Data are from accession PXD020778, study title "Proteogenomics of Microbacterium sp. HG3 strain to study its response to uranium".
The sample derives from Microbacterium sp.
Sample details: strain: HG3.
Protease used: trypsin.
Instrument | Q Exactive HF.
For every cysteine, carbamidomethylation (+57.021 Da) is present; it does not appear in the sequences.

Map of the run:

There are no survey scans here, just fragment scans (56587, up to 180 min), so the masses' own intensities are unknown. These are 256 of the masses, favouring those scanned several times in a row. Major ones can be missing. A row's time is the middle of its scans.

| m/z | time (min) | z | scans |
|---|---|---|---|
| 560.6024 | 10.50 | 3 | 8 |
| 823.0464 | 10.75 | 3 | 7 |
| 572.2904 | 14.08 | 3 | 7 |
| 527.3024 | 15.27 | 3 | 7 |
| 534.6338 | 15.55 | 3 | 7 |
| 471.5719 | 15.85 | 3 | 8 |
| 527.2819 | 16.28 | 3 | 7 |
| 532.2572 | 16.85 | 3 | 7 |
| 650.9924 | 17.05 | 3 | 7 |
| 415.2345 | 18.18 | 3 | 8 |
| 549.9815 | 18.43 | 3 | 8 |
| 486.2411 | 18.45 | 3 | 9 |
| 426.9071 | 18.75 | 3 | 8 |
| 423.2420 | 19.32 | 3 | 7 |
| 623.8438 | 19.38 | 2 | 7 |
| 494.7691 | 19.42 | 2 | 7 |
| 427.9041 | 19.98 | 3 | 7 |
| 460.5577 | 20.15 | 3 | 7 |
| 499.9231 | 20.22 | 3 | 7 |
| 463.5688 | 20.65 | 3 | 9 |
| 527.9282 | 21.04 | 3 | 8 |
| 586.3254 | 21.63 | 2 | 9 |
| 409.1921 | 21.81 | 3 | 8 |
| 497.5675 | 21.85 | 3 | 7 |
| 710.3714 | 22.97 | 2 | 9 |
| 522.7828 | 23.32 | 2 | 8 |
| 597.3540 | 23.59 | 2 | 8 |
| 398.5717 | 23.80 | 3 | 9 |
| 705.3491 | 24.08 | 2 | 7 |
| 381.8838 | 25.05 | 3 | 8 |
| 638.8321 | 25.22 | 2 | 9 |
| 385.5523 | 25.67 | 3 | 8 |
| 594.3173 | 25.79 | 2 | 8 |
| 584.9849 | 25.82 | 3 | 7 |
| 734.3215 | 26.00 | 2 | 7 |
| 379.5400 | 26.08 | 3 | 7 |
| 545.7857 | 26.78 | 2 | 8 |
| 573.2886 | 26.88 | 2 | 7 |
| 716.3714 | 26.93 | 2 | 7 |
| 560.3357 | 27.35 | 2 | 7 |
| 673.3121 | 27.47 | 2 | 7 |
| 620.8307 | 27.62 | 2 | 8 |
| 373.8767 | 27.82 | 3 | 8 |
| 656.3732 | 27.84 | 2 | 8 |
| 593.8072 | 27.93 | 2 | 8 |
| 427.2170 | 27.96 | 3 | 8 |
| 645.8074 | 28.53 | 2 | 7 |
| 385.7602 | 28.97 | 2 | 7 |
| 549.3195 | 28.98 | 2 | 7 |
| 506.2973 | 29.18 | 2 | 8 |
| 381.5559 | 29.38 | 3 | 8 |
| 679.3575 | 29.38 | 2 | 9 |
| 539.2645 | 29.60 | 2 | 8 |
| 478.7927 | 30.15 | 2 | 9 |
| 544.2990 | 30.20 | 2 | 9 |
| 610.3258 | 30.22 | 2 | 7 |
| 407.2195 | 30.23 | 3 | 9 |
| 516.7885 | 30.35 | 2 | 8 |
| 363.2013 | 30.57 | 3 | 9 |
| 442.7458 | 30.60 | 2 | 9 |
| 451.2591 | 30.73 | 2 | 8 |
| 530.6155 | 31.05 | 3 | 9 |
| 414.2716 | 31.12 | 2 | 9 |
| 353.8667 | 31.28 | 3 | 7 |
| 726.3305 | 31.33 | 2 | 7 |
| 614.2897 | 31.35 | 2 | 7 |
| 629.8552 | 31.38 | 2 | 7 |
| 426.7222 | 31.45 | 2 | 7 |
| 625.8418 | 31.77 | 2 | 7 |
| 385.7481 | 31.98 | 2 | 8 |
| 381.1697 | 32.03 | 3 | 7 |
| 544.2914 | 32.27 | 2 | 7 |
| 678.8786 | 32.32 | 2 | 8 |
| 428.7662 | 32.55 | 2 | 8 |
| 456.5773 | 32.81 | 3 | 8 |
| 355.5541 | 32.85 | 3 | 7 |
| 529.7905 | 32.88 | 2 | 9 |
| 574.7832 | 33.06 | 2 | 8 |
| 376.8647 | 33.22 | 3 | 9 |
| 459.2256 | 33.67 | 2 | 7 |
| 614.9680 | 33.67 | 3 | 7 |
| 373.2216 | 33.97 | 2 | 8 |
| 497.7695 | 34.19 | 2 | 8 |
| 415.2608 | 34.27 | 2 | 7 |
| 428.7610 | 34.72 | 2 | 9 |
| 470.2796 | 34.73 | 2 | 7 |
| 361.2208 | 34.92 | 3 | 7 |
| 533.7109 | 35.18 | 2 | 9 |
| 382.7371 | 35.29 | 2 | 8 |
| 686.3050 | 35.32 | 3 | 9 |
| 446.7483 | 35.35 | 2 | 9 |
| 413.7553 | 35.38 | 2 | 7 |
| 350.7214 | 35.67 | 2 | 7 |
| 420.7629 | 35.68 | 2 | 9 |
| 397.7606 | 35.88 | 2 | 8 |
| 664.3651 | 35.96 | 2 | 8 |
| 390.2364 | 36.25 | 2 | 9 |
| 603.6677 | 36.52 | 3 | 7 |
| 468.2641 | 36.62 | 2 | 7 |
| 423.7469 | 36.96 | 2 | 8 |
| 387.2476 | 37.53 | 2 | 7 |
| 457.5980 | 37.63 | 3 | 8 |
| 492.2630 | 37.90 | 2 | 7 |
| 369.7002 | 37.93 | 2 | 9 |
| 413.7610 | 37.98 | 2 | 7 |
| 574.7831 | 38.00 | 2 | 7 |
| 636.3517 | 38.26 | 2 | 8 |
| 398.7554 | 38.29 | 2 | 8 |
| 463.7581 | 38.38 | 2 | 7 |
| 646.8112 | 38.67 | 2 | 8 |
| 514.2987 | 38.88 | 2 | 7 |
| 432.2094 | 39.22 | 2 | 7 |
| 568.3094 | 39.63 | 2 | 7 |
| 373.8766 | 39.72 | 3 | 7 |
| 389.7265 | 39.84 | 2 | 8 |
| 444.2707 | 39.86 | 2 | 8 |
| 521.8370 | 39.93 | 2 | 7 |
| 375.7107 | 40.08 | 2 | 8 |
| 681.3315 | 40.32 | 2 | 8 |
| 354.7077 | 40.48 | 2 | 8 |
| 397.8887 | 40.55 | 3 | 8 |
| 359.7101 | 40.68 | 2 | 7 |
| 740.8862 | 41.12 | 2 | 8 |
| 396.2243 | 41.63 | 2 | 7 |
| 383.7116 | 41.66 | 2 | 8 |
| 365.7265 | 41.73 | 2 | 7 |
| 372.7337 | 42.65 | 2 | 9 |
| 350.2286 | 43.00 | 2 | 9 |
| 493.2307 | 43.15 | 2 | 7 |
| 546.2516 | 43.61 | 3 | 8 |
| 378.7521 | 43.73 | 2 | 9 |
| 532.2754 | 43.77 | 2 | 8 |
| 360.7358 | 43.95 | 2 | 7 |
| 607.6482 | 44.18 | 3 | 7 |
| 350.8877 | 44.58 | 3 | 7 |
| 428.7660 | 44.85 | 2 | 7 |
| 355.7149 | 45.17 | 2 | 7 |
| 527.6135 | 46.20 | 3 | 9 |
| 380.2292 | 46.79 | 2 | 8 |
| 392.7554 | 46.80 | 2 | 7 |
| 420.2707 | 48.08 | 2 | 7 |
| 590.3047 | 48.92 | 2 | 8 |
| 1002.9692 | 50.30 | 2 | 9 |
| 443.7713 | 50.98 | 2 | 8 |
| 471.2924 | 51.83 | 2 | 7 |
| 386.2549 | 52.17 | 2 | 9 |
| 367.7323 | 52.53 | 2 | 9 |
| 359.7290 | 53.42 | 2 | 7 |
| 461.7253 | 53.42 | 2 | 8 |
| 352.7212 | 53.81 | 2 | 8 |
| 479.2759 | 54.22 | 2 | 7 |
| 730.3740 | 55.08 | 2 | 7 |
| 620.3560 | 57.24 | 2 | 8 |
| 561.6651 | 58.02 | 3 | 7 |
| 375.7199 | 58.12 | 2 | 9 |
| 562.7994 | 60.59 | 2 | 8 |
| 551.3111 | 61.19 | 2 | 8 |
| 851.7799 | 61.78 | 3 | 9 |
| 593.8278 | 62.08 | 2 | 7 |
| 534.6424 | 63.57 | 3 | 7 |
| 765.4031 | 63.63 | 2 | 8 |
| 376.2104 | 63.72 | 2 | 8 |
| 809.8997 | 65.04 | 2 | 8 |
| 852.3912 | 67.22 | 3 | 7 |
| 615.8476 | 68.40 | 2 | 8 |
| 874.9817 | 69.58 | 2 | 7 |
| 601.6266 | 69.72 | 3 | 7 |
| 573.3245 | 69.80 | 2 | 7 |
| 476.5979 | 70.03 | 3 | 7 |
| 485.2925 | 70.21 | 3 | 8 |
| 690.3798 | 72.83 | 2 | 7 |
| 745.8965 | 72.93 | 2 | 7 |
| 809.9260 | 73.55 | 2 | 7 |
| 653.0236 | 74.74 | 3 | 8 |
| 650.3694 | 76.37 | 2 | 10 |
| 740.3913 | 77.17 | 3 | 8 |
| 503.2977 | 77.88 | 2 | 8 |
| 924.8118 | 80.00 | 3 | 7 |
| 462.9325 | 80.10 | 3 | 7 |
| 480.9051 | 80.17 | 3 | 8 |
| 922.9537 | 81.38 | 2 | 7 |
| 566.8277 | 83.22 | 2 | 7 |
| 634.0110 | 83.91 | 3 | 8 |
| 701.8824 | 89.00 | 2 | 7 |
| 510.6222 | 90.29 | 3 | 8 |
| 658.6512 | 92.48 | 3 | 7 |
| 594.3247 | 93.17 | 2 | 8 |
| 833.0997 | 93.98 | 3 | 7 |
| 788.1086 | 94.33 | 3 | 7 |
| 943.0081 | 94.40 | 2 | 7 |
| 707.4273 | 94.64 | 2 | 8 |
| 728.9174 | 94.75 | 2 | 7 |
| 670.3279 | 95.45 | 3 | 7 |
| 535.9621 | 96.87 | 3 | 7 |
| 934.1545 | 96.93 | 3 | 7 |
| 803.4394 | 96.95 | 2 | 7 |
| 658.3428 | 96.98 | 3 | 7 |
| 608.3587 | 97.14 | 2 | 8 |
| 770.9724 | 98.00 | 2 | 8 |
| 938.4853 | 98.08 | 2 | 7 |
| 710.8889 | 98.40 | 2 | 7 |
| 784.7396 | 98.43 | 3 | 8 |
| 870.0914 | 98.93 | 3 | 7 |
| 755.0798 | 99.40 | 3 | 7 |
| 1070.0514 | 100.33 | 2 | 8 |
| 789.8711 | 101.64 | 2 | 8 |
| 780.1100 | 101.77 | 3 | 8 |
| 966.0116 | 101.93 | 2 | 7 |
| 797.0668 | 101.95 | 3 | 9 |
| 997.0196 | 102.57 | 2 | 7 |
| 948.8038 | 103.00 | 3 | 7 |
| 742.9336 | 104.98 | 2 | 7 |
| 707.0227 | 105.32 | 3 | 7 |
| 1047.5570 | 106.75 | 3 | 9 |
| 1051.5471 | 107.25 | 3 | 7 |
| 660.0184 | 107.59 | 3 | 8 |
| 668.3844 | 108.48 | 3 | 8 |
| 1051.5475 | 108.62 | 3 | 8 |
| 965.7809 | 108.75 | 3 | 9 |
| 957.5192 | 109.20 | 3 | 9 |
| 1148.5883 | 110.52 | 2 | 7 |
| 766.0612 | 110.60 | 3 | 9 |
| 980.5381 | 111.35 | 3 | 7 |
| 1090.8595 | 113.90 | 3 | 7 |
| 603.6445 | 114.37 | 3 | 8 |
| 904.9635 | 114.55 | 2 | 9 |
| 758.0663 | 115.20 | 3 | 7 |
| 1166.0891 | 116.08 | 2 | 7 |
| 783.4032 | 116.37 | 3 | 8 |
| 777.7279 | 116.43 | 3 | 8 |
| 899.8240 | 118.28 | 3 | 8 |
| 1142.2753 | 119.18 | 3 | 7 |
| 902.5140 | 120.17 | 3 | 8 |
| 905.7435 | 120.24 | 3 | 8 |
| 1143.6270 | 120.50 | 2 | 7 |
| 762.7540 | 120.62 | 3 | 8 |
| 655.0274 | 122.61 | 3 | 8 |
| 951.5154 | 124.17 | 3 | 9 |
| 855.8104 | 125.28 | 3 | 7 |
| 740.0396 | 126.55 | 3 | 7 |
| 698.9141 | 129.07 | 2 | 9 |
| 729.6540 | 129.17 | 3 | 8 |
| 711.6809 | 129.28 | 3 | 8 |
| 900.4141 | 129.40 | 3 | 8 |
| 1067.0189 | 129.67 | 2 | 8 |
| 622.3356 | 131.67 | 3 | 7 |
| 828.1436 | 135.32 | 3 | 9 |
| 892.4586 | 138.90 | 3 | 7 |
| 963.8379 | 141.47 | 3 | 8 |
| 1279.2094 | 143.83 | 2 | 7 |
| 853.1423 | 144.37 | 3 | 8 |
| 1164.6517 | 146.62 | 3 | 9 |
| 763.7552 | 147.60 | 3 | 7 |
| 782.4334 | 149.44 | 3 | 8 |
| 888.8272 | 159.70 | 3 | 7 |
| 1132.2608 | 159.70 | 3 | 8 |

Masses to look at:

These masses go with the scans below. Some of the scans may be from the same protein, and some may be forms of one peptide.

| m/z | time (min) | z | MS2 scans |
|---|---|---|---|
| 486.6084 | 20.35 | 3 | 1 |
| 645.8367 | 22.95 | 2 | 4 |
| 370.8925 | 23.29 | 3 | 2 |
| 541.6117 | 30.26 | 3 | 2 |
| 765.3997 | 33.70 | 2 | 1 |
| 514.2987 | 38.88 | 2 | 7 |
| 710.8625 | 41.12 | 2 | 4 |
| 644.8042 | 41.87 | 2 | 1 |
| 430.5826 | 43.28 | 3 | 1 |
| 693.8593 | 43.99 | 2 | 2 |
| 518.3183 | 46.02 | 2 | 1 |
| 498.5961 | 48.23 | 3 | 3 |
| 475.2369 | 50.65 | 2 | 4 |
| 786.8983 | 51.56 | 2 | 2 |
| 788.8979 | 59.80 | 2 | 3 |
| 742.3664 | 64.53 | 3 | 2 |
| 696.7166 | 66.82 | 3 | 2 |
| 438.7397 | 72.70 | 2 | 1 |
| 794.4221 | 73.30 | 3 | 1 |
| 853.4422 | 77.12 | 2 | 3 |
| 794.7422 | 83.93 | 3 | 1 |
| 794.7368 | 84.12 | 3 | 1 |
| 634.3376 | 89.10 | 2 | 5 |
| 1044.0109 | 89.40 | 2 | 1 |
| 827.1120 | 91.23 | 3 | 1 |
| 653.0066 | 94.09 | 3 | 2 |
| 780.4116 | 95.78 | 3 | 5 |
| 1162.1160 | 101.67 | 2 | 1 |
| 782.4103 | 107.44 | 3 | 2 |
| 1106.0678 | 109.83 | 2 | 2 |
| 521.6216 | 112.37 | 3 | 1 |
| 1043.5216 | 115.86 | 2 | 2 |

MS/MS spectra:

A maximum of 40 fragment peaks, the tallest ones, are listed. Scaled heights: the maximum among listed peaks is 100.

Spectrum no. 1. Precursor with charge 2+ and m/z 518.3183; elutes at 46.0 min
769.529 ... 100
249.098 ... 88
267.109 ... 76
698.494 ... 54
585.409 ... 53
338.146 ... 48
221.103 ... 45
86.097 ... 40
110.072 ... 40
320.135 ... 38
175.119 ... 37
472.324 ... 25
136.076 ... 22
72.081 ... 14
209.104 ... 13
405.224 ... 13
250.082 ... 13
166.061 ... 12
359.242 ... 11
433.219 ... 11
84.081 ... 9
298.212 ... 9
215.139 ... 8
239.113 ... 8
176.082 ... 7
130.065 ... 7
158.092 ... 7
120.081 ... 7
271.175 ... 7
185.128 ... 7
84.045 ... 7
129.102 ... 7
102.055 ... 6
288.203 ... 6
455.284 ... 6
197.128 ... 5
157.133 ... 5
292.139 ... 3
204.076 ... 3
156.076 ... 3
Peptide matches:
* EHAIILALR: 0.99
Labelled peaks: 84.045 = imm E-H2O | 86.097 = imm L/I | 102.055 = a1 | 110.072 = imm H | 157.133 = AI-CO internal | 158.092 = y1-NH3 | 175.119 = y1 | 185.128 = AI internal | 209.104 = HA internal | 239.113 = a2 | 249.098 = b2-H2O | 267.109 = b2 | 271.175 = y2-NH3 | 288.203 = y2 | 298.212 = AII internal | 320.135 = b3-H2O | 338.146 = b3 | 359.242 = y3 | 433.219 = b4-H2O | 472.324 = y4 | 585.409 = y5 | 698.494 = y6 | 769.529 = y7

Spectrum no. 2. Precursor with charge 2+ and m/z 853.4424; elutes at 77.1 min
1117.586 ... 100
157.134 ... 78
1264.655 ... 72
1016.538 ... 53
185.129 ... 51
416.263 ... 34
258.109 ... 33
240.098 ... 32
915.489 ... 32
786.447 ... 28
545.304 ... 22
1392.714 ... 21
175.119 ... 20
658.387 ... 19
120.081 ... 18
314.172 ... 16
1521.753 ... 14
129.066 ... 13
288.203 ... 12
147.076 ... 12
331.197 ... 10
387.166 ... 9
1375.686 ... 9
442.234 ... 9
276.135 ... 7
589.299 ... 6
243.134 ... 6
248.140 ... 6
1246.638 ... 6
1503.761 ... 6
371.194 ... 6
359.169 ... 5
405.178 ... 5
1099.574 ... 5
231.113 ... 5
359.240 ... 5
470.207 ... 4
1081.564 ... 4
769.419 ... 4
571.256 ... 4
Peptide matches:
* AIEQFTTEQLEGALR: 0.99
Labelled peaks: 120.081 = imm F | 129.066 = GA internal | 157.134 = a2 | 175.119 = y1 | 185.129 = b2 | 240.098 = EQ-H2O internal | 243.134 = IE internal | 248.140 = QF-CO internal | 258.109 = EQ internal | 276.135 = QF internal | 288.203 = y2 | 314.172 = b3 | 359.240 = y3 | 371.194 = IEQ internal | 387.166 = EQF-H2O internal | 405.178 = EQF internal | 416.263 = y4 | 442.234 = b4 | 545.304 = y5 | 589.299 = b5 | 658.387 = y6 | 769.419 = y7-NH3 | 786.447 = y7 | 915.489 = y8 | 1016.538 = y9 | 1099.574 = y10-H2O | 1117.586 = y10 | 1246.638 = y11-H2O | 1264.655 = y11 | 1375.686 = y12-NH3 | 1392.714 = y12 | 1521.753 = y13

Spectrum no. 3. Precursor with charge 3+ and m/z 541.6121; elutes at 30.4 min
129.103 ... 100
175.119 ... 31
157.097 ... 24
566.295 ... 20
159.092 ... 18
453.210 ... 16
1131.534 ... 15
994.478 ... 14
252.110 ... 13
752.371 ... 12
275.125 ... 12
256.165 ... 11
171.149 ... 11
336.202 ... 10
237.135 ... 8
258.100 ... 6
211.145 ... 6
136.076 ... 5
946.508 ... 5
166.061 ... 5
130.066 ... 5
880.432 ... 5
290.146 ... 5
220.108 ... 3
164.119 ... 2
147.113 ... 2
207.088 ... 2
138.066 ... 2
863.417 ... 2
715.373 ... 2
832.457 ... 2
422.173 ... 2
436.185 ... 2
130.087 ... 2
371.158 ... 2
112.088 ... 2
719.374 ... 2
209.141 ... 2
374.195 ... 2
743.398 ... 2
Peptide matches:
* GVVVHHNQWLYDR: 0.99
Labelled peaks: 112.088 = imm R-NH3 | 129.103 = a2 | 136.076 = imm Y | 157.097 = b2 | 159.092 = imm W | 175.119 = y1 | 209.141 = VH-CO internal | 237.135 = VH internal | 252.110 = HN internal | 256.165 = b3 | 275.125 = HH internal | 290.146 = y2 | 336.202 = VVH internal | 374.195 = VHH internal | 436.185 = y3-NH3 | 453.210 = y3 | 566.295 = y4 | 743.398 = b7 | 752.371 = y5 | 880.432 = y6 | 994.478 = y7 | 1131.534 = y8

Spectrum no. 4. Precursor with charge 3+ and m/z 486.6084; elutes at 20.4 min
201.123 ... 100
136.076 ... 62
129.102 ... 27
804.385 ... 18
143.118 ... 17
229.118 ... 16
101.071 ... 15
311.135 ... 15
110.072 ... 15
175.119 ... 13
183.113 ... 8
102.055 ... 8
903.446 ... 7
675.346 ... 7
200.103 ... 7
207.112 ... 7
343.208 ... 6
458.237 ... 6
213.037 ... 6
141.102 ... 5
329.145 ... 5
Peptide matches:
* AQAQLHAAAPRPAR: 0.45
* VAYPKDVVKDAPR: 0.15
Different peptides fit this precursor.
Labelled peaks for the leading candidate: 101.071 = imm Q | 110.072 = imm H | 175.119 = y1 | 200.103 = b2 | 343.208 = y3

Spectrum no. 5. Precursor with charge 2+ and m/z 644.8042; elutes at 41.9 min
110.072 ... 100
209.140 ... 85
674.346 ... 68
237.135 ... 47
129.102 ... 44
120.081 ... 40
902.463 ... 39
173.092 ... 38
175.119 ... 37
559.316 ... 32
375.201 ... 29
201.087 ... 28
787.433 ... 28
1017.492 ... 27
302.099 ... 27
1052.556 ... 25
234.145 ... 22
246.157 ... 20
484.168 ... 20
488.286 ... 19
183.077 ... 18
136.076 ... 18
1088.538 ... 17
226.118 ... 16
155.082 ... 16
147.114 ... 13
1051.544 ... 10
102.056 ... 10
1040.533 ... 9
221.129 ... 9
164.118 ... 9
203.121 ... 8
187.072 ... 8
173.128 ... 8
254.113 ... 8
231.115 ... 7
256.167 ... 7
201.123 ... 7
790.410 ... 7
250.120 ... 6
Peptide matches:
* EAADDIDAIEAR: 0.99
Labelled peaks: 102.056 = a1 | 173.092 = a2 | 175.119 = y1 | 183.077 = b2-H2O | 187.072 = AD internal | 201.087 = b2 | 246.157 = y2 | 254.113 = b3-H2O | 302.099 = ADD internal | 375.201 = y3 | 484.168 = b5-H2O | 488.286 = y4 | 559.316 = y5 | 674.346 = y6 | 787.433 = y7 | 902.463 = y8 | 1017.492 = y9 | 1088.538 = y10

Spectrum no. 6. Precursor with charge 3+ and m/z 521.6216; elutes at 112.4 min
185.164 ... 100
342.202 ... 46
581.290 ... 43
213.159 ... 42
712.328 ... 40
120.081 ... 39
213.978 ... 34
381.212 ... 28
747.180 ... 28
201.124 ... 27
Peptide matches:
* VLEVLPSIMAEFSK: 0.90
Labelled peaks: 120.081 = imm F | 185.164 = a2 | 201.124 = SI internal | 213.159 = b2 | 342.202 = b3 | 381.212 = y3 | 581.290 = y5 | 712.328 = y6

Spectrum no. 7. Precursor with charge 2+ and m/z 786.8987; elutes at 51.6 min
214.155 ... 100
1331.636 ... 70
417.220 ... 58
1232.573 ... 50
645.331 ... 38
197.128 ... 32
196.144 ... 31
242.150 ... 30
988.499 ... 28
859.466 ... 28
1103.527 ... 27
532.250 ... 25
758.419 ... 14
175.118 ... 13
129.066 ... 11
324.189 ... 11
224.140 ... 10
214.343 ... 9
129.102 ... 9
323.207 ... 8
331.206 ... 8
Peptide matches:
* QIVEDETILDGNAR: 0.99
Labelled peaks: 175.118 = y1 | 214.155 = a2 | 224.140 = b2-H2O | 242.150 = b2 | 323.207 = b3-H2O | 324.189 = b3-NH3 | 417.220 = y4 | 532.250 = y5 | 645.331 = y6 | 758.419 = y7 | 859.466 = y8 | 988.499 = y9 | 1103.527 = y10 | 1232.573 = y11 | 1331.636 = y12

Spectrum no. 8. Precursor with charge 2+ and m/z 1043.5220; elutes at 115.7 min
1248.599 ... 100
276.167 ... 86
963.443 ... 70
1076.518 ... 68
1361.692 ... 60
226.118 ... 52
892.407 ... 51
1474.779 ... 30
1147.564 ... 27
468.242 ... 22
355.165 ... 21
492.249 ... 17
Peptide matches:
* ADAPQELLTALAGLDDTDTR: 0.99
Labelled peaks: 226.118 = PQ internal | 276.167 = y2 | 355.165 = b4 | 492.249 = y4 | 892.407 = y8 | 963.443 = y9 | 1076.518 = y10 | 1147.564 = y11 | 1248.599 = y12 | 1361.692 = y13 | 1474.779 = y14

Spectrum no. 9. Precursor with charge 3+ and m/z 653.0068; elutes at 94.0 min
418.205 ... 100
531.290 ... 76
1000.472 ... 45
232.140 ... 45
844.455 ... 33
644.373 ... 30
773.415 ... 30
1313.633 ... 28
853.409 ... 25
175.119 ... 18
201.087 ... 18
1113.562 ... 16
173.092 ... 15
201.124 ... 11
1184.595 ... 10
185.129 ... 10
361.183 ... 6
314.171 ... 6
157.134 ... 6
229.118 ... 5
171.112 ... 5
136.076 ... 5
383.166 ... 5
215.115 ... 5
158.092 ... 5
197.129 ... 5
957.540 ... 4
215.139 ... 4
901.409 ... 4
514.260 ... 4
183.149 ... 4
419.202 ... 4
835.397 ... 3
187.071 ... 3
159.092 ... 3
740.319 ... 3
Peptide matches:
* VEESHTGLFLAEILGEGR: 0.99
Labelled peaks: 157.134 = LA-CO internal | 158.092 = y1-NH3 | 171.112 = GL internal | 173.092 = AE-CO internal | 175.119 = y1 | 185.129 = LA internal | 187.071 = GE internal | 201.087 = AE internal | 201.124 = a2 | 215.115 = y2-NH3 | 229.118 = b2 | 232.140 = y2 | 314.171 = LAE internal | 361.183 = y3 | 383.166 = SHTG internal | 418.205 = y4 | 514.260 = y5-NH3 | 531.290 = y5 | 644.373 = y6 | 740.319 = b7 | 773.415 = y7 | 835.397 = b8-H2O | 844.455 = y8 | 853.409 = b8 | 957.540 = y9 | 1000.472 = b9 | 1113.562 = b10 | 1184.595 = b11 | 1313.633 = b12

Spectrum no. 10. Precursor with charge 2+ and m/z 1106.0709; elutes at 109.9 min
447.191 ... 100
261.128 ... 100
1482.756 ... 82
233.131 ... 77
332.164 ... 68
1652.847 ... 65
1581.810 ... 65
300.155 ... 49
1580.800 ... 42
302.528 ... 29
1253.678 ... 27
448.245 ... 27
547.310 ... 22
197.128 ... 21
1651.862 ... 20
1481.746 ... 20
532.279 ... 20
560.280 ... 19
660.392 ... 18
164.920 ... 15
Peptide matches:
* M[Oxidation]LADLAVNDAATFTTLVETAK: 0.90
Labelled peaks: 197.128 = b2-CH4SO | 233.131 = a2 | 261.128 = b2 | 300.155 = LAD internal | 332.164 = b3 | 447.191 = b4 | 448.245 = y4 | 532.279 = a5 | 547.310 = y5 | 560.280 = b5 | 660.392 = y6 | 1481.746 = y14 | 1580.800 = y15 | 1581.810 = y15 13C | 1651.862 = y16

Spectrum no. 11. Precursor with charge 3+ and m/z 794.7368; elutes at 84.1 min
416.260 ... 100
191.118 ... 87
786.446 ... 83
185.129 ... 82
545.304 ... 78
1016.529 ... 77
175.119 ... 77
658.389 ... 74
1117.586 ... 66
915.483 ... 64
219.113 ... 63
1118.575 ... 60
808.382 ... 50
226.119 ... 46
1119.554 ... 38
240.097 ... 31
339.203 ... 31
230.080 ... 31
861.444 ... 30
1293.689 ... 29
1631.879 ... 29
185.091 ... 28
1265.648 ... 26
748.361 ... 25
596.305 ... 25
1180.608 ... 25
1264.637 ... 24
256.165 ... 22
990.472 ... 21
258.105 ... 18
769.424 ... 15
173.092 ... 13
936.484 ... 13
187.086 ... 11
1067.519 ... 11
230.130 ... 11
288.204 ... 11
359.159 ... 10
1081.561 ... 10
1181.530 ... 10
Compared with scan 2, this peptide measures about 676.32 Da heavier. Recurring here: scan 2's y4, y5, y6, y7, y8, y9, y10 and y11. Shifted by that mass: scan 2's b2 to 861.444 (b8 here).
Peptide matches:
* FASQDKAIEQFTTEQLEGALR: 0.99
Labelled peaks: 175.119 = y1 | 191.118 = a2 | 219.113 = b2 | 288.204 = y2 | 359.159 = TEQ internal | 416.260 = y4 | 545.304 = y5 | 658.389 = y6 | 748.361 = b7 | 769.424 = y7-NH3 | 786.446 = y7 | 861.444 = b8 | 915.483 = y8 | 1016.529 = y9 | 1117.586 = y10 | 1264.637 = y11 | 1265.648 = y11 13C
Probably mixed in: IAAWYM[Oxidation]PQIILMKPDGTQYK (3+), giving 185.129 = b2 | 256.165 = b3 | 596.305 = y5 | 808.382 = y7 | 1067.519 = y9 | 1180.608 = y10 | 1293.689 = y11 | 1631.879 = y14

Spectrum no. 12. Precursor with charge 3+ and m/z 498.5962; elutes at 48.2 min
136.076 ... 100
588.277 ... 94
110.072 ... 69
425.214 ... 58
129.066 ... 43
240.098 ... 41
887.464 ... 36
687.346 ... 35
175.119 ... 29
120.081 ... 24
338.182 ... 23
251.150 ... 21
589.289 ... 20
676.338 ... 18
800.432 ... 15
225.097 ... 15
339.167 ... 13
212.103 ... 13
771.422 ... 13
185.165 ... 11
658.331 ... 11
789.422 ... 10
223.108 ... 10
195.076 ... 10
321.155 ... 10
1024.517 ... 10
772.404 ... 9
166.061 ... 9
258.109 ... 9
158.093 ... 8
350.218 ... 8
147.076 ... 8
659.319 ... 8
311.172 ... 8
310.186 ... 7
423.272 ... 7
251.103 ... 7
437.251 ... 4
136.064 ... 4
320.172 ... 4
Peptide matches:
* EQVIHSLVYSYR: 0.99
Labelled peaks: 110.072 = imm H | 136.076 = imm Y | 158.093 = y1-NH3 | 175.119 = y1 | 223.108 = YS-CO internal | 225.097 = HS internal | 240.098 = b2-H2O | 251.103 = YS internal | 251.150 = IH internal | 258.109 = b2 | 320.172 = y2-H2O | 321.155 = y2-NH3 | 338.182 = y2 | 339.167 = b3-H2O | 350.218 = VIH internal | 425.214 = y3 | 437.251 = VIHS internal | 588.277 = y4 | 676.338 = b6-H2O | 687.346 = y5 | 789.422 = b7-H2O | 800.432 = y6 | 887.464 = y7 | 1024.517 = y8

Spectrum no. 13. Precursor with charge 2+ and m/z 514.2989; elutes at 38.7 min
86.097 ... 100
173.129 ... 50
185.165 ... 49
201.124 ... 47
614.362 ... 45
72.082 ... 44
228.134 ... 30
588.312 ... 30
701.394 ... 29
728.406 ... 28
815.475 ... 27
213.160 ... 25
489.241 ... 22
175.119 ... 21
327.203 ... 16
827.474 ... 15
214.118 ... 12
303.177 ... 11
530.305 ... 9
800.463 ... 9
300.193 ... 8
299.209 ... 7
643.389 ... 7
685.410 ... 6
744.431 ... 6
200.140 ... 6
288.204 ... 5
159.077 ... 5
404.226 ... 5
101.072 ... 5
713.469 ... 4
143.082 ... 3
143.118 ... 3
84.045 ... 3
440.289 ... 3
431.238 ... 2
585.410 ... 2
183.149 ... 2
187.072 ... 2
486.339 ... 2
Peptide matches:
* SLVNPITQR: 0.99
Labelled peaks: 72.082 = imm V | 84.045 = imm Q-NH3 | 86.097 = imm L/I | 101.072 = imm Q | 173.129 = a2 | 175.119 = y1 | 185.165 = LV-CO internal | 201.124 = b2 | 213.160 = LV internal | 214.118 = VN internal | 300.193 = b3 | 303.177 = y2 | 404.226 = y3 | 614.362 = y5 | 728.406 = y6 | 827.474 = y7
Probably mixed in: GGIVIVGEGAR (2+), giving 228.134 = b3 | 327.203 = b4 | 440.289 = b5 | 489.241 = y5 | 588.312 = y6 | 701.394 = y7 | 800.463 = y8

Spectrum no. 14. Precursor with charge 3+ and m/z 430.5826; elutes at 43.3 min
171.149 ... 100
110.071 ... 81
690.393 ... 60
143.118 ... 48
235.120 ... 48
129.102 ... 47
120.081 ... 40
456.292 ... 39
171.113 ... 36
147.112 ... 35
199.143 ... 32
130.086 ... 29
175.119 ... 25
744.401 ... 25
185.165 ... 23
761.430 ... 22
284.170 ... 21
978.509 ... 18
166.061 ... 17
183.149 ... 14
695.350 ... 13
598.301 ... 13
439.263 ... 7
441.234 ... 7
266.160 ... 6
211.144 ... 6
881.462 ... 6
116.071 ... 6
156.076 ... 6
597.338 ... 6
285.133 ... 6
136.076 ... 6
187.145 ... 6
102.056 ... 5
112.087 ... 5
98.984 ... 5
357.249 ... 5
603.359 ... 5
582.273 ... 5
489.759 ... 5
Peptide matches:
* VVIPHFEALHK: 0.99
Labelled peaks: 102.056 = imm E | 110.071 = imm H | 120.081 = imm F | 129.102 = y1-H2O | 130.086 = y1-NH3 | 147.112 = y1 | 171.149 = a2 | 183.149 = IP-CO internal | 199.143 = b2 | 211.144 = IP internal | 235.120 = PH internal | 266.160 = y2-H2O | 284.170 = y2 | 285.133 = HF internal | 441.234 = y7^2+ | 489.759 = y8^2+ | 597.338 = y5 | 695.350 = PHFEAL internal | 744.401 = y6 | 881.462 = y7 | 978.509 = y8

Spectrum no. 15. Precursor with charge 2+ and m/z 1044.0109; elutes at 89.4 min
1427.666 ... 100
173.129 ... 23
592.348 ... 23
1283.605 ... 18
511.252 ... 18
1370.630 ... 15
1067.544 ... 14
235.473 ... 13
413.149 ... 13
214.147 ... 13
Peptide matches:
* SIGTSTIGSSEACMLGGLAFK: 0.90
Labelled peaks: 173.129 = a2 | 592.348 = y6 | 1067.544 = y10 | 1283.605 = y12 | 1370.630 = y13 | 1427.666 = y14

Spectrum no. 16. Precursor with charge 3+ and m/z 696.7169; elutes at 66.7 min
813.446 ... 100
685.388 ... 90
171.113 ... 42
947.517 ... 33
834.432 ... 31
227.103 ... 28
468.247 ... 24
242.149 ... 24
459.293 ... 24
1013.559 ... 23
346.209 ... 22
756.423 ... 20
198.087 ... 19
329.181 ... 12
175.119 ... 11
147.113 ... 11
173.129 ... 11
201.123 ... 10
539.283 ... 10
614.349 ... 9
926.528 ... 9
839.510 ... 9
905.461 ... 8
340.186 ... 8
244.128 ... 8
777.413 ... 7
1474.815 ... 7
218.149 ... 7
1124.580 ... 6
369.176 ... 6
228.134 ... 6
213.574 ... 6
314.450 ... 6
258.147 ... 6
Peptide matches:
* GITDKVGYIQSLGAPEIQAK: 0.99
Labelled peaks: 147.113 = y1 | 171.113 = b2 | 201.123 = y2-NH3 | 218.149 = y2 | 227.103 = PE internal | 242.149 = IQ internal | 244.128 = DK internal | 258.147 = b5^2+ | 329.181 = y3-NH3 | 340.186 = PEI internal | 346.209 = y3 | 369.176 = b4-H2O | 459.293 = y4 | 468.247 = PEIQ internal | 539.283 = PEIQA internal | 614.349 = b6 | 685.388 = y6 | 756.423 = y7 | 813.446 = y8 | 834.432 = b8 | 926.528 = y9 | 947.517 = b9 | 1013.559 = y10 | 1124.580 = y11-NH3 | 1474.815 = y14

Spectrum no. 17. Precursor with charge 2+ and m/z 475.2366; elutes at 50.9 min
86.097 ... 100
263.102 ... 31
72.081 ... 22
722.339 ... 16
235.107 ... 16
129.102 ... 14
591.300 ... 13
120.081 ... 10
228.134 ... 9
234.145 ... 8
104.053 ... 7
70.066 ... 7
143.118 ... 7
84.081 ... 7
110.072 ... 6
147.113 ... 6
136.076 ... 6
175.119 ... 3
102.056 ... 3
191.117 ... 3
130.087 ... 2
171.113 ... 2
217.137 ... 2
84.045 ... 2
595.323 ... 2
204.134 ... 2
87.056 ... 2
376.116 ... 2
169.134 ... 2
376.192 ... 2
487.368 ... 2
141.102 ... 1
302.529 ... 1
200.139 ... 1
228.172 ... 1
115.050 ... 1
Peptide matches:
* GGLMDELSK: 0.99
Labelled peaks: 84.045 = imm E-H2O | 84.081 = imm K-NH3 | 86.097 = imm L/I | 87.056 = a2 | 102.056 = imm E | 104.053 = imm M | 115.050 = b2 | 129.102 = y1-H2O | 130.087 = y1-NH3 | 143.118 = GL-CO internal | 147.113 = y1 | 171.113 = GL internal | 200.139 = a3 | 228.134 = b3 | 234.145 = y2 | 376.116 = MDE internal | 591.300 = y5 | 722.339 = y6

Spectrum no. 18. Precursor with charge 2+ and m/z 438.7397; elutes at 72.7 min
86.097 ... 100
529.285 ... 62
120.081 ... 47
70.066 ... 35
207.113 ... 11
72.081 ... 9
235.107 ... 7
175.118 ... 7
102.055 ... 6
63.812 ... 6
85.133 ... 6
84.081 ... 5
Peptide matches:
* FSIPWAR: 0.85
Labelled peaks: 70.066 = imm P | 86.097 = imm L/I | 120.081 = imm F | 175.118 = y1 | 207.113 = a2 | 235.107 = b2 | 529.285 = y4

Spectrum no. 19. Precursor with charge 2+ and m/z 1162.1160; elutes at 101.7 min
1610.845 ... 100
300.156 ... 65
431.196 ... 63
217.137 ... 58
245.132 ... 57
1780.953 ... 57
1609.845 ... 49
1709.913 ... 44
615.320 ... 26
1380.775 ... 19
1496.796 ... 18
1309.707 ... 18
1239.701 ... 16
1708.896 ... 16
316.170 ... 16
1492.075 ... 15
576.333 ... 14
Peptide matches:
* MLADLAVNDAATFTTLVETAKK: 0.90
Labelled peaks: 217.137 = a2 | 245.132 = b2 | 300.156 = LAD internal | 316.170 = b3 | 431.196 = b4 | 576.333 = y5 | 615.320 = b6 | 1380.775 = y13 | 1609.845 = y15 | 1708.896 = y16

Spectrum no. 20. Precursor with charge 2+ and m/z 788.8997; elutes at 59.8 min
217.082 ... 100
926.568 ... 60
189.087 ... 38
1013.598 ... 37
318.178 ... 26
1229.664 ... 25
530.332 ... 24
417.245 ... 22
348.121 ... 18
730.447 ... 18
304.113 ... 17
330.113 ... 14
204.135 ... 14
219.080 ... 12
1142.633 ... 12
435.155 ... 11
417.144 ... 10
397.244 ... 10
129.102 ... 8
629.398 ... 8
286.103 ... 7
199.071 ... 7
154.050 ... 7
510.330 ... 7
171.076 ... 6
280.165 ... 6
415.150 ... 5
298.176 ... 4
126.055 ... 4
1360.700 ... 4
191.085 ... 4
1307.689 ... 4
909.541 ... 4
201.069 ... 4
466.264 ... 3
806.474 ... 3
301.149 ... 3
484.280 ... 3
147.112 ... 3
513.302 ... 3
Peptide matches:
* SEMSESPVTVIVNGK: 0.99
Labelled peaks: 129.102 = y1-H2O | 147.112 = y1 | 189.087 = a2 | 191.085 = MS-CO internal | 199.071 = b2-H2O | 201.069 = MS-H2O internal | 204.135 = y2 | 217.082 = b2 | 219.080 = MS internal | 280.165 = PVT-H2O internal | 286.103 = SES-H2O internal | 298.176 = PVT internal | 301.149 = y3-NH3 | 304.113 = SES internal | 318.178 = y3 | 330.113 = b3-H2O | 348.121 = b3 | 397.244 = PVTV internal | 417.144 = b4-H2O | 417.245 = y4 | 435.155 = b4 | 510.330 = PVTVI internal | 513.302 = y5-NH3 | 530.332 = y5 | 629.398 = y6 | 730.447 = y7 | 909.541 = y9-NH3 | 926.568 = y9 | 1013.598 = y10 | 1142.633 = y11 | 1229.664 = y12 | 1360.700 = y13

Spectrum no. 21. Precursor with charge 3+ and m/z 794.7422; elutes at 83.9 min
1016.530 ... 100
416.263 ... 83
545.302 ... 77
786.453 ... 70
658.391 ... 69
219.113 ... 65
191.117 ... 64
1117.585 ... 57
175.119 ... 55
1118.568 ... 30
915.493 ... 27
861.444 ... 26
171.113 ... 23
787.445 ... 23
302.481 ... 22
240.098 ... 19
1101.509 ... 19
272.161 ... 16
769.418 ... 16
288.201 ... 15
The same precursor as scan 11 and at about the same time. Recurring here: scan 11's y2, y4, y5, y6, y7, y8, y9 and y10.
Peptide matches:
* FASQDKAIEQFTTEQLEGALR: 0.90
Labelled peaks: 175.119 = y1 | 191.117 = a2 | 219.113 = b2 | 288.201 = y2 | 416.263 = y4 | 545.302 = y5 | 658.391 = y6 | 769.418 = y7-NH3 | 786.453 = y7 | 861.444 = b8 | 915.493 = y8 | 1016.530 = y9 | 1101.509 = b10-NH3 | 1117.585 = y10 | 1118.568 = b10

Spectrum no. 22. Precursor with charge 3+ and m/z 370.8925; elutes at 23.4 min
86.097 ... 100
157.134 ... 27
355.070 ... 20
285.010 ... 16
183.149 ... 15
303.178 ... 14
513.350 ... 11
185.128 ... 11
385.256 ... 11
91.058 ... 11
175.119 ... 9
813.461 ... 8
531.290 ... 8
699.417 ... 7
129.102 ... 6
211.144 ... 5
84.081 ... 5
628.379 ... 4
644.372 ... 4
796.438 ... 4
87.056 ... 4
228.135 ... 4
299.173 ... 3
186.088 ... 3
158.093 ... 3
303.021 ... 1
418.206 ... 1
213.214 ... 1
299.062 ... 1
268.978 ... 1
Peptide matches:
* IALNADKPLR: 0.99
Labelled peaks: 84.081 = imm K-NH3 | 86.097 = imm L/I | 87.056 = imm N | 157.134 = a2 | 158.093 = y1-NH3 | 175.119 = y1 | 183.149 = PL-CO internal | 185.128 = b2 | 186.088 = NA internal | 211.144 = PL internal | 228.135 = LN internal | 299.173 = ALN internal | 385.256 = y3 | 513.350 = y4 | 628.379 = y5 | 699.417 = y6 | 796.438 = y7-NH3 | 813.461 = y7

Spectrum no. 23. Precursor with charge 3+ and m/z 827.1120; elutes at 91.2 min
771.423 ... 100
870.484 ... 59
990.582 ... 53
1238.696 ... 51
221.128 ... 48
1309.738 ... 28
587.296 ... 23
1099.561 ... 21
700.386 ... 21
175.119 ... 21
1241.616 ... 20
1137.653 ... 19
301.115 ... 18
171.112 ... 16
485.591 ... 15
Peptide matches:
* RMLADLAVNDAATFTTLVETAKK: 0.90
Labelled peaks: 171.112 = AV internal | 301.115 = NDA internal | 587.296 = b5 | 700.386 = b6 | 771.423 = b7 | 870.484 = b8 | 990.582 = y9 | 1099.561 = b10 | 1137.653 = y10 | 1238.696 = y11 | 1241.616 = b12 | 1309.738 = y12

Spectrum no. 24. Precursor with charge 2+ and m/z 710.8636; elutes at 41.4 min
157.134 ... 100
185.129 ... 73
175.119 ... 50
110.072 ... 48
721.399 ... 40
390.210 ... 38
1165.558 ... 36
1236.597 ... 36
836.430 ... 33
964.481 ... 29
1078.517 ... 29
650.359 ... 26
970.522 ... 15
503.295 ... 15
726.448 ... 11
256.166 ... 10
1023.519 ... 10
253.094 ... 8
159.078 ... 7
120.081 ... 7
Peptide matches:
* AIASNQDAFLSQR: 0.99
Labelled peaks: 120.081 = imm F | 157.134 = a2 | 159.078 = AS internal | 175.119 = y1 | 185.129 = b2 | 256.166 = b3 | 390.210 = y3 | 503.295 = y4 | 650.359 = y5 | 721.399 = y6 | 836.430 = y7 | 964.481 = y8 | 1165.558 = y10 | 1236.597 = y11

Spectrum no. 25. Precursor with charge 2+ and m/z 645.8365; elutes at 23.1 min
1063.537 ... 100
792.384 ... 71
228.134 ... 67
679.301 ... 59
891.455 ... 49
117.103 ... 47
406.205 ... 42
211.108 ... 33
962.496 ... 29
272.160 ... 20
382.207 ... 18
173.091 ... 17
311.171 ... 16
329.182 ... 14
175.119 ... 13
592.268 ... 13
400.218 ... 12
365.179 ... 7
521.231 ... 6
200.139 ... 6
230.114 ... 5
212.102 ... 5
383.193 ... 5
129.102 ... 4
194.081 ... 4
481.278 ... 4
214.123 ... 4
Peptide matches:
* VQTAVLSADGSSR: 0.99
Labelled peaks: 173.091 = TA internal | 175.119 = y1 | 200.139 = a2 | 211.108 = b2-NH3 | 212.102 = QT-H2O internal | 228.134 = b2 | 230.114 = QT internal | 272.160 = TAV internal | 311.171 = b3-H2O | 329.182 = b3 | 382.207 = b4-H2O | 383.193 = b4-NH3 | 400.218 = b4 | 406.205 = y4 | 481.278 = b5-H2O | 521.231 = y5 | 592.268 = y6 | 679.301 = y7 | 792.384 = y8 | 891.455 = y9 | 962.496 = y10 | 1063.537 = y11

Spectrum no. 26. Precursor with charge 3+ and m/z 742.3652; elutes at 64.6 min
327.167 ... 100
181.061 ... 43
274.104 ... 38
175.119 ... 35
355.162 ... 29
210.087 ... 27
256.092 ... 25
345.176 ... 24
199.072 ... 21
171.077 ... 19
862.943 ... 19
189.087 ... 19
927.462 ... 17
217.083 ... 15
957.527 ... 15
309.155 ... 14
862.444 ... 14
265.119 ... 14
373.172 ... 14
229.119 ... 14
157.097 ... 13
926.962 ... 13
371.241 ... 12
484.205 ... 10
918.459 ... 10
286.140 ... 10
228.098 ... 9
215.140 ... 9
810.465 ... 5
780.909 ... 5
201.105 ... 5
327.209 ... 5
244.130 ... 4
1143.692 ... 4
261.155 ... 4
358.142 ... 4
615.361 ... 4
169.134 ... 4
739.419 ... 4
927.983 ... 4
Peptide matches:
* ESGVEYTDDAALFAATGRPVR: 0.90
Labelled peaks: 157.097 = GV internal | 175.119 = y1 | 189.087 = a2 | 199.072 = b2-H2O | 217.083 = b2 | 229.119 = VE internal | 244.130 = SGV internal | 256.092 = b3-H2O | 265.119 = YT internal | 274.104 = b3 | 286.140 = GVE internal | 345.176 = a4 | 355.162 = b4-H2O | 371.241 = y3 | 373.172 = b4 | 484.205 = b5-H2O | 615.361 = y12^2+ | 739.419 = y7-NH3 | 780.909 = y15^2+ | 810.465 = y8-NH3 | 862.444 = y16^2+ | 862.943 = y16^2+ 13C | 918.459 = y17-NH3^2+ | 926.962 = y17^2+ | 927.462 = y17^2+ 13C | 957.527 = y9-NH3

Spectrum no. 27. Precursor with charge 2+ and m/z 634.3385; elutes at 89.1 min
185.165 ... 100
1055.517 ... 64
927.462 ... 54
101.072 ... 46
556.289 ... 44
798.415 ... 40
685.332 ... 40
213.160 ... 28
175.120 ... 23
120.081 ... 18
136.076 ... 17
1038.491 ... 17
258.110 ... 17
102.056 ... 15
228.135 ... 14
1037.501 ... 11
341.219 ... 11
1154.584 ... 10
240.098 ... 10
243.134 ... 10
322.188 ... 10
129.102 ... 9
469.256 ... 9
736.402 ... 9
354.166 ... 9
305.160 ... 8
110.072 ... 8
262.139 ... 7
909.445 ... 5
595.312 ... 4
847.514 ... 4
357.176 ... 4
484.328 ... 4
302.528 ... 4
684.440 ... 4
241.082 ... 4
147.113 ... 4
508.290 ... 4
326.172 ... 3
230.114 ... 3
Peptide matches:
* IVQELESFFR: 0.99
Labelled peaks: 101.072 = imm Q | 102.056 = imm E | 120.081 = imm F | 175.120 = y1 | 185.165 = a2 | 213.160 = b2 | 228.135 = VQ internal | 230.114 = QE-CO internal | 240.098 = QE-H2O internal | 243.134 = EL internal | 258.110 = QE internal | 305.160 = y2-NH3 | 322.188 = y2 | 341.219 = b3 | 357.176 = VQE internal | 469.256 = y3 | 556.289 = y4 | 685.332 = y5 | 798.415 = y6 | 909.445 = y7-H2O | 927.462 = y7 | 1037.501 = y8-H2O | 1038.491 = y8-NH3 | 1055.517 = y8 | 1154.584 = y9

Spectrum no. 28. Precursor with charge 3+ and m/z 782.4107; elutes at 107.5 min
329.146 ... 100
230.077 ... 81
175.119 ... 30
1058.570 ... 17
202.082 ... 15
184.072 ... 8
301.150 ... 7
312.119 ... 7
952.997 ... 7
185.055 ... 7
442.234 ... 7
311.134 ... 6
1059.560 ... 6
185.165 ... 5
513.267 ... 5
Peptide matches:
* NDVIAMTAAMLRPTGLAPFAER: 0.90
Labelled peaks: 175.119 = y1 | 202.082 = a2 | 230.077 = b2 | 301.150 = a3 | 311.134 = b3-H2O | 312.119 = b3-NH3 | 329.146 = b3 | 442.234 = b4 | 513.267 = b5 | 1058.570 = y10

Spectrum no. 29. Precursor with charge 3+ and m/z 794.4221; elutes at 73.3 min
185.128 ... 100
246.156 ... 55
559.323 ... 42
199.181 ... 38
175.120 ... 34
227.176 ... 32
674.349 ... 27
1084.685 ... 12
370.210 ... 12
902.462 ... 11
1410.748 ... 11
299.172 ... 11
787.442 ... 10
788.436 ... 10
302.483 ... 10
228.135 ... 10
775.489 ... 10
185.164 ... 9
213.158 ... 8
Peptide matches:
* IALNADKPLREAADDIDAIEAR as its M+1 isotope: 0.90
Labelled peaks: 175.120 = y1 | 185.128 = b2 | 228.135 = LN internal | 246.156 = y2 | 299.172 = ALN internal | 370.210 = ALNA internal | 559.323 = y5 | 674.349 = y6 | 787.442 = y7 | 902.462 = y8

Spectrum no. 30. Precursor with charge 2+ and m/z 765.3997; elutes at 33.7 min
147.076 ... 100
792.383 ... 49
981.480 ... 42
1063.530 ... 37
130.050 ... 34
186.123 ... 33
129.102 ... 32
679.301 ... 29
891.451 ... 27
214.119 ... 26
Relative to scan 25, this peptide measures about 239.13 Da heavier. Shared peaks include scan 25's y7, y8, y9 and y11.
Peptide matches:
* [Gln->pyro-Glu]-QKVQTAVLSADGSSR: 0.90
Labelled peaks: 679.301 = y7 | 792.383 = y8 | 891.451 = y9 | 1063.530 = y11

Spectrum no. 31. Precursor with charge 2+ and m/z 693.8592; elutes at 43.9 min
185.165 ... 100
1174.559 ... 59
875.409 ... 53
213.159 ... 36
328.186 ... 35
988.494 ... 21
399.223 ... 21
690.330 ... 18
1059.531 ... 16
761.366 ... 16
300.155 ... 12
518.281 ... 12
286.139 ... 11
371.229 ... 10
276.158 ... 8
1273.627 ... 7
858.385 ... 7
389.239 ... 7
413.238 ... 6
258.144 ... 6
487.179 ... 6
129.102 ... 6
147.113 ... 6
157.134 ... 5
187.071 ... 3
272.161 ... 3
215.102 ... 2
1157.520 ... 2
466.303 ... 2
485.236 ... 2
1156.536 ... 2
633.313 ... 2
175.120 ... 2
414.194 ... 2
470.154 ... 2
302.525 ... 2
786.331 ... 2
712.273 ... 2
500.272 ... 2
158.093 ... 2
Peptide matches:
* IVDAINAGDEIEK: 0.99
Labelled peaks: 129.102 = y1-H2O | 147.113 = y1 | 185.165 = a2 | 187.071 = DA internal | 213.159 = b2 | 215.102 = VD internal | 258.144 = y2-H2O | 276.158 = y2 | 286.139 = VDA internal | 300.155 = DAI internal | 328.186 = b3 | 371.229 = y3-H2O | 389.239 = y3 | 399.223 = b4 | 500.272 = y4-H2O | 518.281 = y4 | 633.313 = y5 | 690.330 = y6 | 761.366 = y7 | 858.385 = y8-NH3 | 875.409 = y8 | 988.494 = y9 | 1059.531 = y10 | 1174.559 = y11 | 1273.627 = y12

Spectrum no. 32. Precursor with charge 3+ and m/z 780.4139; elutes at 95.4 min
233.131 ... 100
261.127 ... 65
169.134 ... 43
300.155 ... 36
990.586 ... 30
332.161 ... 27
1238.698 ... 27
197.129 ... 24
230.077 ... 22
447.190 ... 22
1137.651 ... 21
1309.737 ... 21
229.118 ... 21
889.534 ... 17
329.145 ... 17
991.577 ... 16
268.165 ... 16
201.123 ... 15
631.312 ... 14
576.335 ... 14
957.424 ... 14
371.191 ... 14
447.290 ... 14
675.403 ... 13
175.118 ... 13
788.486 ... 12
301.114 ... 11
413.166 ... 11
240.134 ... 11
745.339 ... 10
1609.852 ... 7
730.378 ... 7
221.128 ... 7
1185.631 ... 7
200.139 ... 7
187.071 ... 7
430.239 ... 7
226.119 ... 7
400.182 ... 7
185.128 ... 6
Relative to scan 19, the neutral mass is about 16.00 Da heavier. Shared peaks include scan 19's y5 and y15. Moved by the same mass: that scan's b2 to 261.127, b4 to 447.190, b6 to 631.312.
Peptide matches:
* M[Oxidation]LADLAVNDAATFTTLVETAKK: 0.99
Labelled peaks: 185.128 = LA internal | 187.071 = AD internal | 197.129 = b2-CH4SO | 200.139 = AK internal | 201.123 = DL-CO internal | 229.118 = DL internal | 230.077 = ND internal | 233.131 = a2 | 261.127 = b2 | 268.165 = b3-CH4SO | 300.155 = LAD internal | 301.114 = NDA internal | 329.145 = VND internal | 332.161 = b3 | 371.191 = ADLA internal | 400.182 = AVND internal | 447.190 = b4 | 447.290 = y4 | 576.335 = y5 | 631.312 = b6 | 675.403 = y6 | 730.378 = b7 | 788.486 = y7 | 889.534 = y8 | 990.586 = y9 | 1137.651 = y10 | 1238.698 = y11 | 1309.737 = y12 | 1609.852 = y15

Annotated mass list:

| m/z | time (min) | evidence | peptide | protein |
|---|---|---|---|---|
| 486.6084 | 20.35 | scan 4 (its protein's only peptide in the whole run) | AQAQLHAAAPRPAR (only a guess) | Beta-galactosidase (A0A147EWJ5), if the peptide is right (rests on one peptide) |
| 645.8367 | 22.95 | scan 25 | VQTAVLSADGSSR | SPFH domain-containing protein (A0AAJ5VCI7) |
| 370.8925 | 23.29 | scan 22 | IALNADKPLR | Cation diffusion facilitator family transporter (A0ACD4B7Z8) |
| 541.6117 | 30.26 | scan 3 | GVVVHHNQWLYDR | - |
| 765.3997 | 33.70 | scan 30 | [Gln->pyro-Glu]-QKVQTAVLSADGSSR | SPFH domain-containing protein (A0AAJ5VCI7) |
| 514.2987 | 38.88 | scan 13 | SLVNPITQR | SPFH domain-containing protein (A0AAJ5VCI7) |
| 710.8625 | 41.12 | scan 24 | AIASNQDAFLSQR | SPFH domain-containing protein (A0AAJ5VCI7) |
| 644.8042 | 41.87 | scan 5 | EAADDIDAIEAR | Cation diffusion facilitator family transporter (A0ACD4B7Z8) |
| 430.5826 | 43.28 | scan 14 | VVIPHFEALHK | secY |
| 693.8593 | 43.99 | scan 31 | IVDAINAGDEIEK | Cation diffusion facilitator family transporter (A0ACD4B7Z8) |
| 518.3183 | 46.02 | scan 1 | EHAIILALR | purD |
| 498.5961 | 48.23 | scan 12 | EQVIHSLVYSYR | rplT |
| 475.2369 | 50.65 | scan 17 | GGLMDELSK | ftsY |
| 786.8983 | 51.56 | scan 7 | QIVEDETILDGNAR | Glutamate decarboxylase (A0AAD3X4B0) |
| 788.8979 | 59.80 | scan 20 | SEMSESPVTVIVNGK | SPFH domain-containing protein (A0AAJ5VCI7) |
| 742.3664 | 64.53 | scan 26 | ESGVEYTDDAALFAATGRPVR | - |
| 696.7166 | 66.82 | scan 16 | GITDKVGYIQSLGAPEIQAK | SPFH domain-containing protein (A0AAJ5VCI7) |
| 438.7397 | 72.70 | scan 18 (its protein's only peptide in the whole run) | FSIPWAR | Beta-glucosidase (A0A4Y4B2N8) (rests on one peptide) |
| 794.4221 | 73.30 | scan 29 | IALNADKPLREAADDIDAIEAR as its M+1 isotope | Cation diffusion facilitator family transporter (A0ACD4B7Z8) |
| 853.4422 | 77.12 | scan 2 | AIEQFTTEQLEGALR | SPFH domain-containing protein (A0AAJ5VCI7) |
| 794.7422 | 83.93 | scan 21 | FASQDKAIEQFTTEQLEGALR | SPFH domain-containing protein (A0AAJ5VCI7) |
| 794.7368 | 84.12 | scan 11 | FASQDKAIEQFTTEQLEGALR | SPFH domain-containing protein (A0AAJ5VCI7) |
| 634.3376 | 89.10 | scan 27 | IVQELESFFR | - |
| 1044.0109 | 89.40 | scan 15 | SIGTSTIGSSEACMLGGLAFK | Glutamate decarboxylase (A0AAD3X4B0) |
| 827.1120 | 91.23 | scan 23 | RMLADLAVNDAATFTTLVETAKK | rplT |
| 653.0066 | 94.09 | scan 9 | VEESHTGLFLAEILGEGR | - |
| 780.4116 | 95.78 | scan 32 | M[Oxidation]LADLAVNDAATFTTLVETAKK | rplT |
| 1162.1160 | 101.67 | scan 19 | MLADLAVNDAATFTTLVETAKK | rplT |
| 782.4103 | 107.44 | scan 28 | NDVIAMTAAMLRPTGLAPFAER | - |
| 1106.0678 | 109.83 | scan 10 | M[Oxidation]LADLAVNDAATFTTLVETAK | rplT |
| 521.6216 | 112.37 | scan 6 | VLEVLPSIMAEFSK | SPFH domain-containing protein (A0AAJ5VCI7) |
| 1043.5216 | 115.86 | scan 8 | ADAPQELLTALAGLDDTDTR | - |

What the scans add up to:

- Scans 2, 6, 11, 13, 16, 20, 21, 24, 25 and 30: 9 peptides of SPFH domain-containing protein (PWF71_03425, A0AAJ5VCI7, Microbacterium maritypicum). These scans cover residues 51-89, 138-158, 202-221 and 415-441 of its 534 residues.
- Scans 5, 22, 29 and 31: 4 peptides of Cation diffusion facilitator family transporter (NMQ05_03605, A0ACD4B7Z8, Microbacterium maritypicum). These scans cover residues 233-245 and 265-286 of its 323 residues.
- Scans 7 and 15: 2 peptides of Glutamate decarboxylase (F6W70_06305, A0AAD3X4B0, Microbacterium maritypicum). These scans cover residues 44-57 and 116-136 of its 462 residues.
- Scans 10, 12, 19, 23 and 32: 4 peptides of Large ribosomal subunit protein bL20 (rplT, A0A4Y4B6B8, Microbacterium maritypicum). These scans cover residues 37-48 and 93-115 of its 128 residues.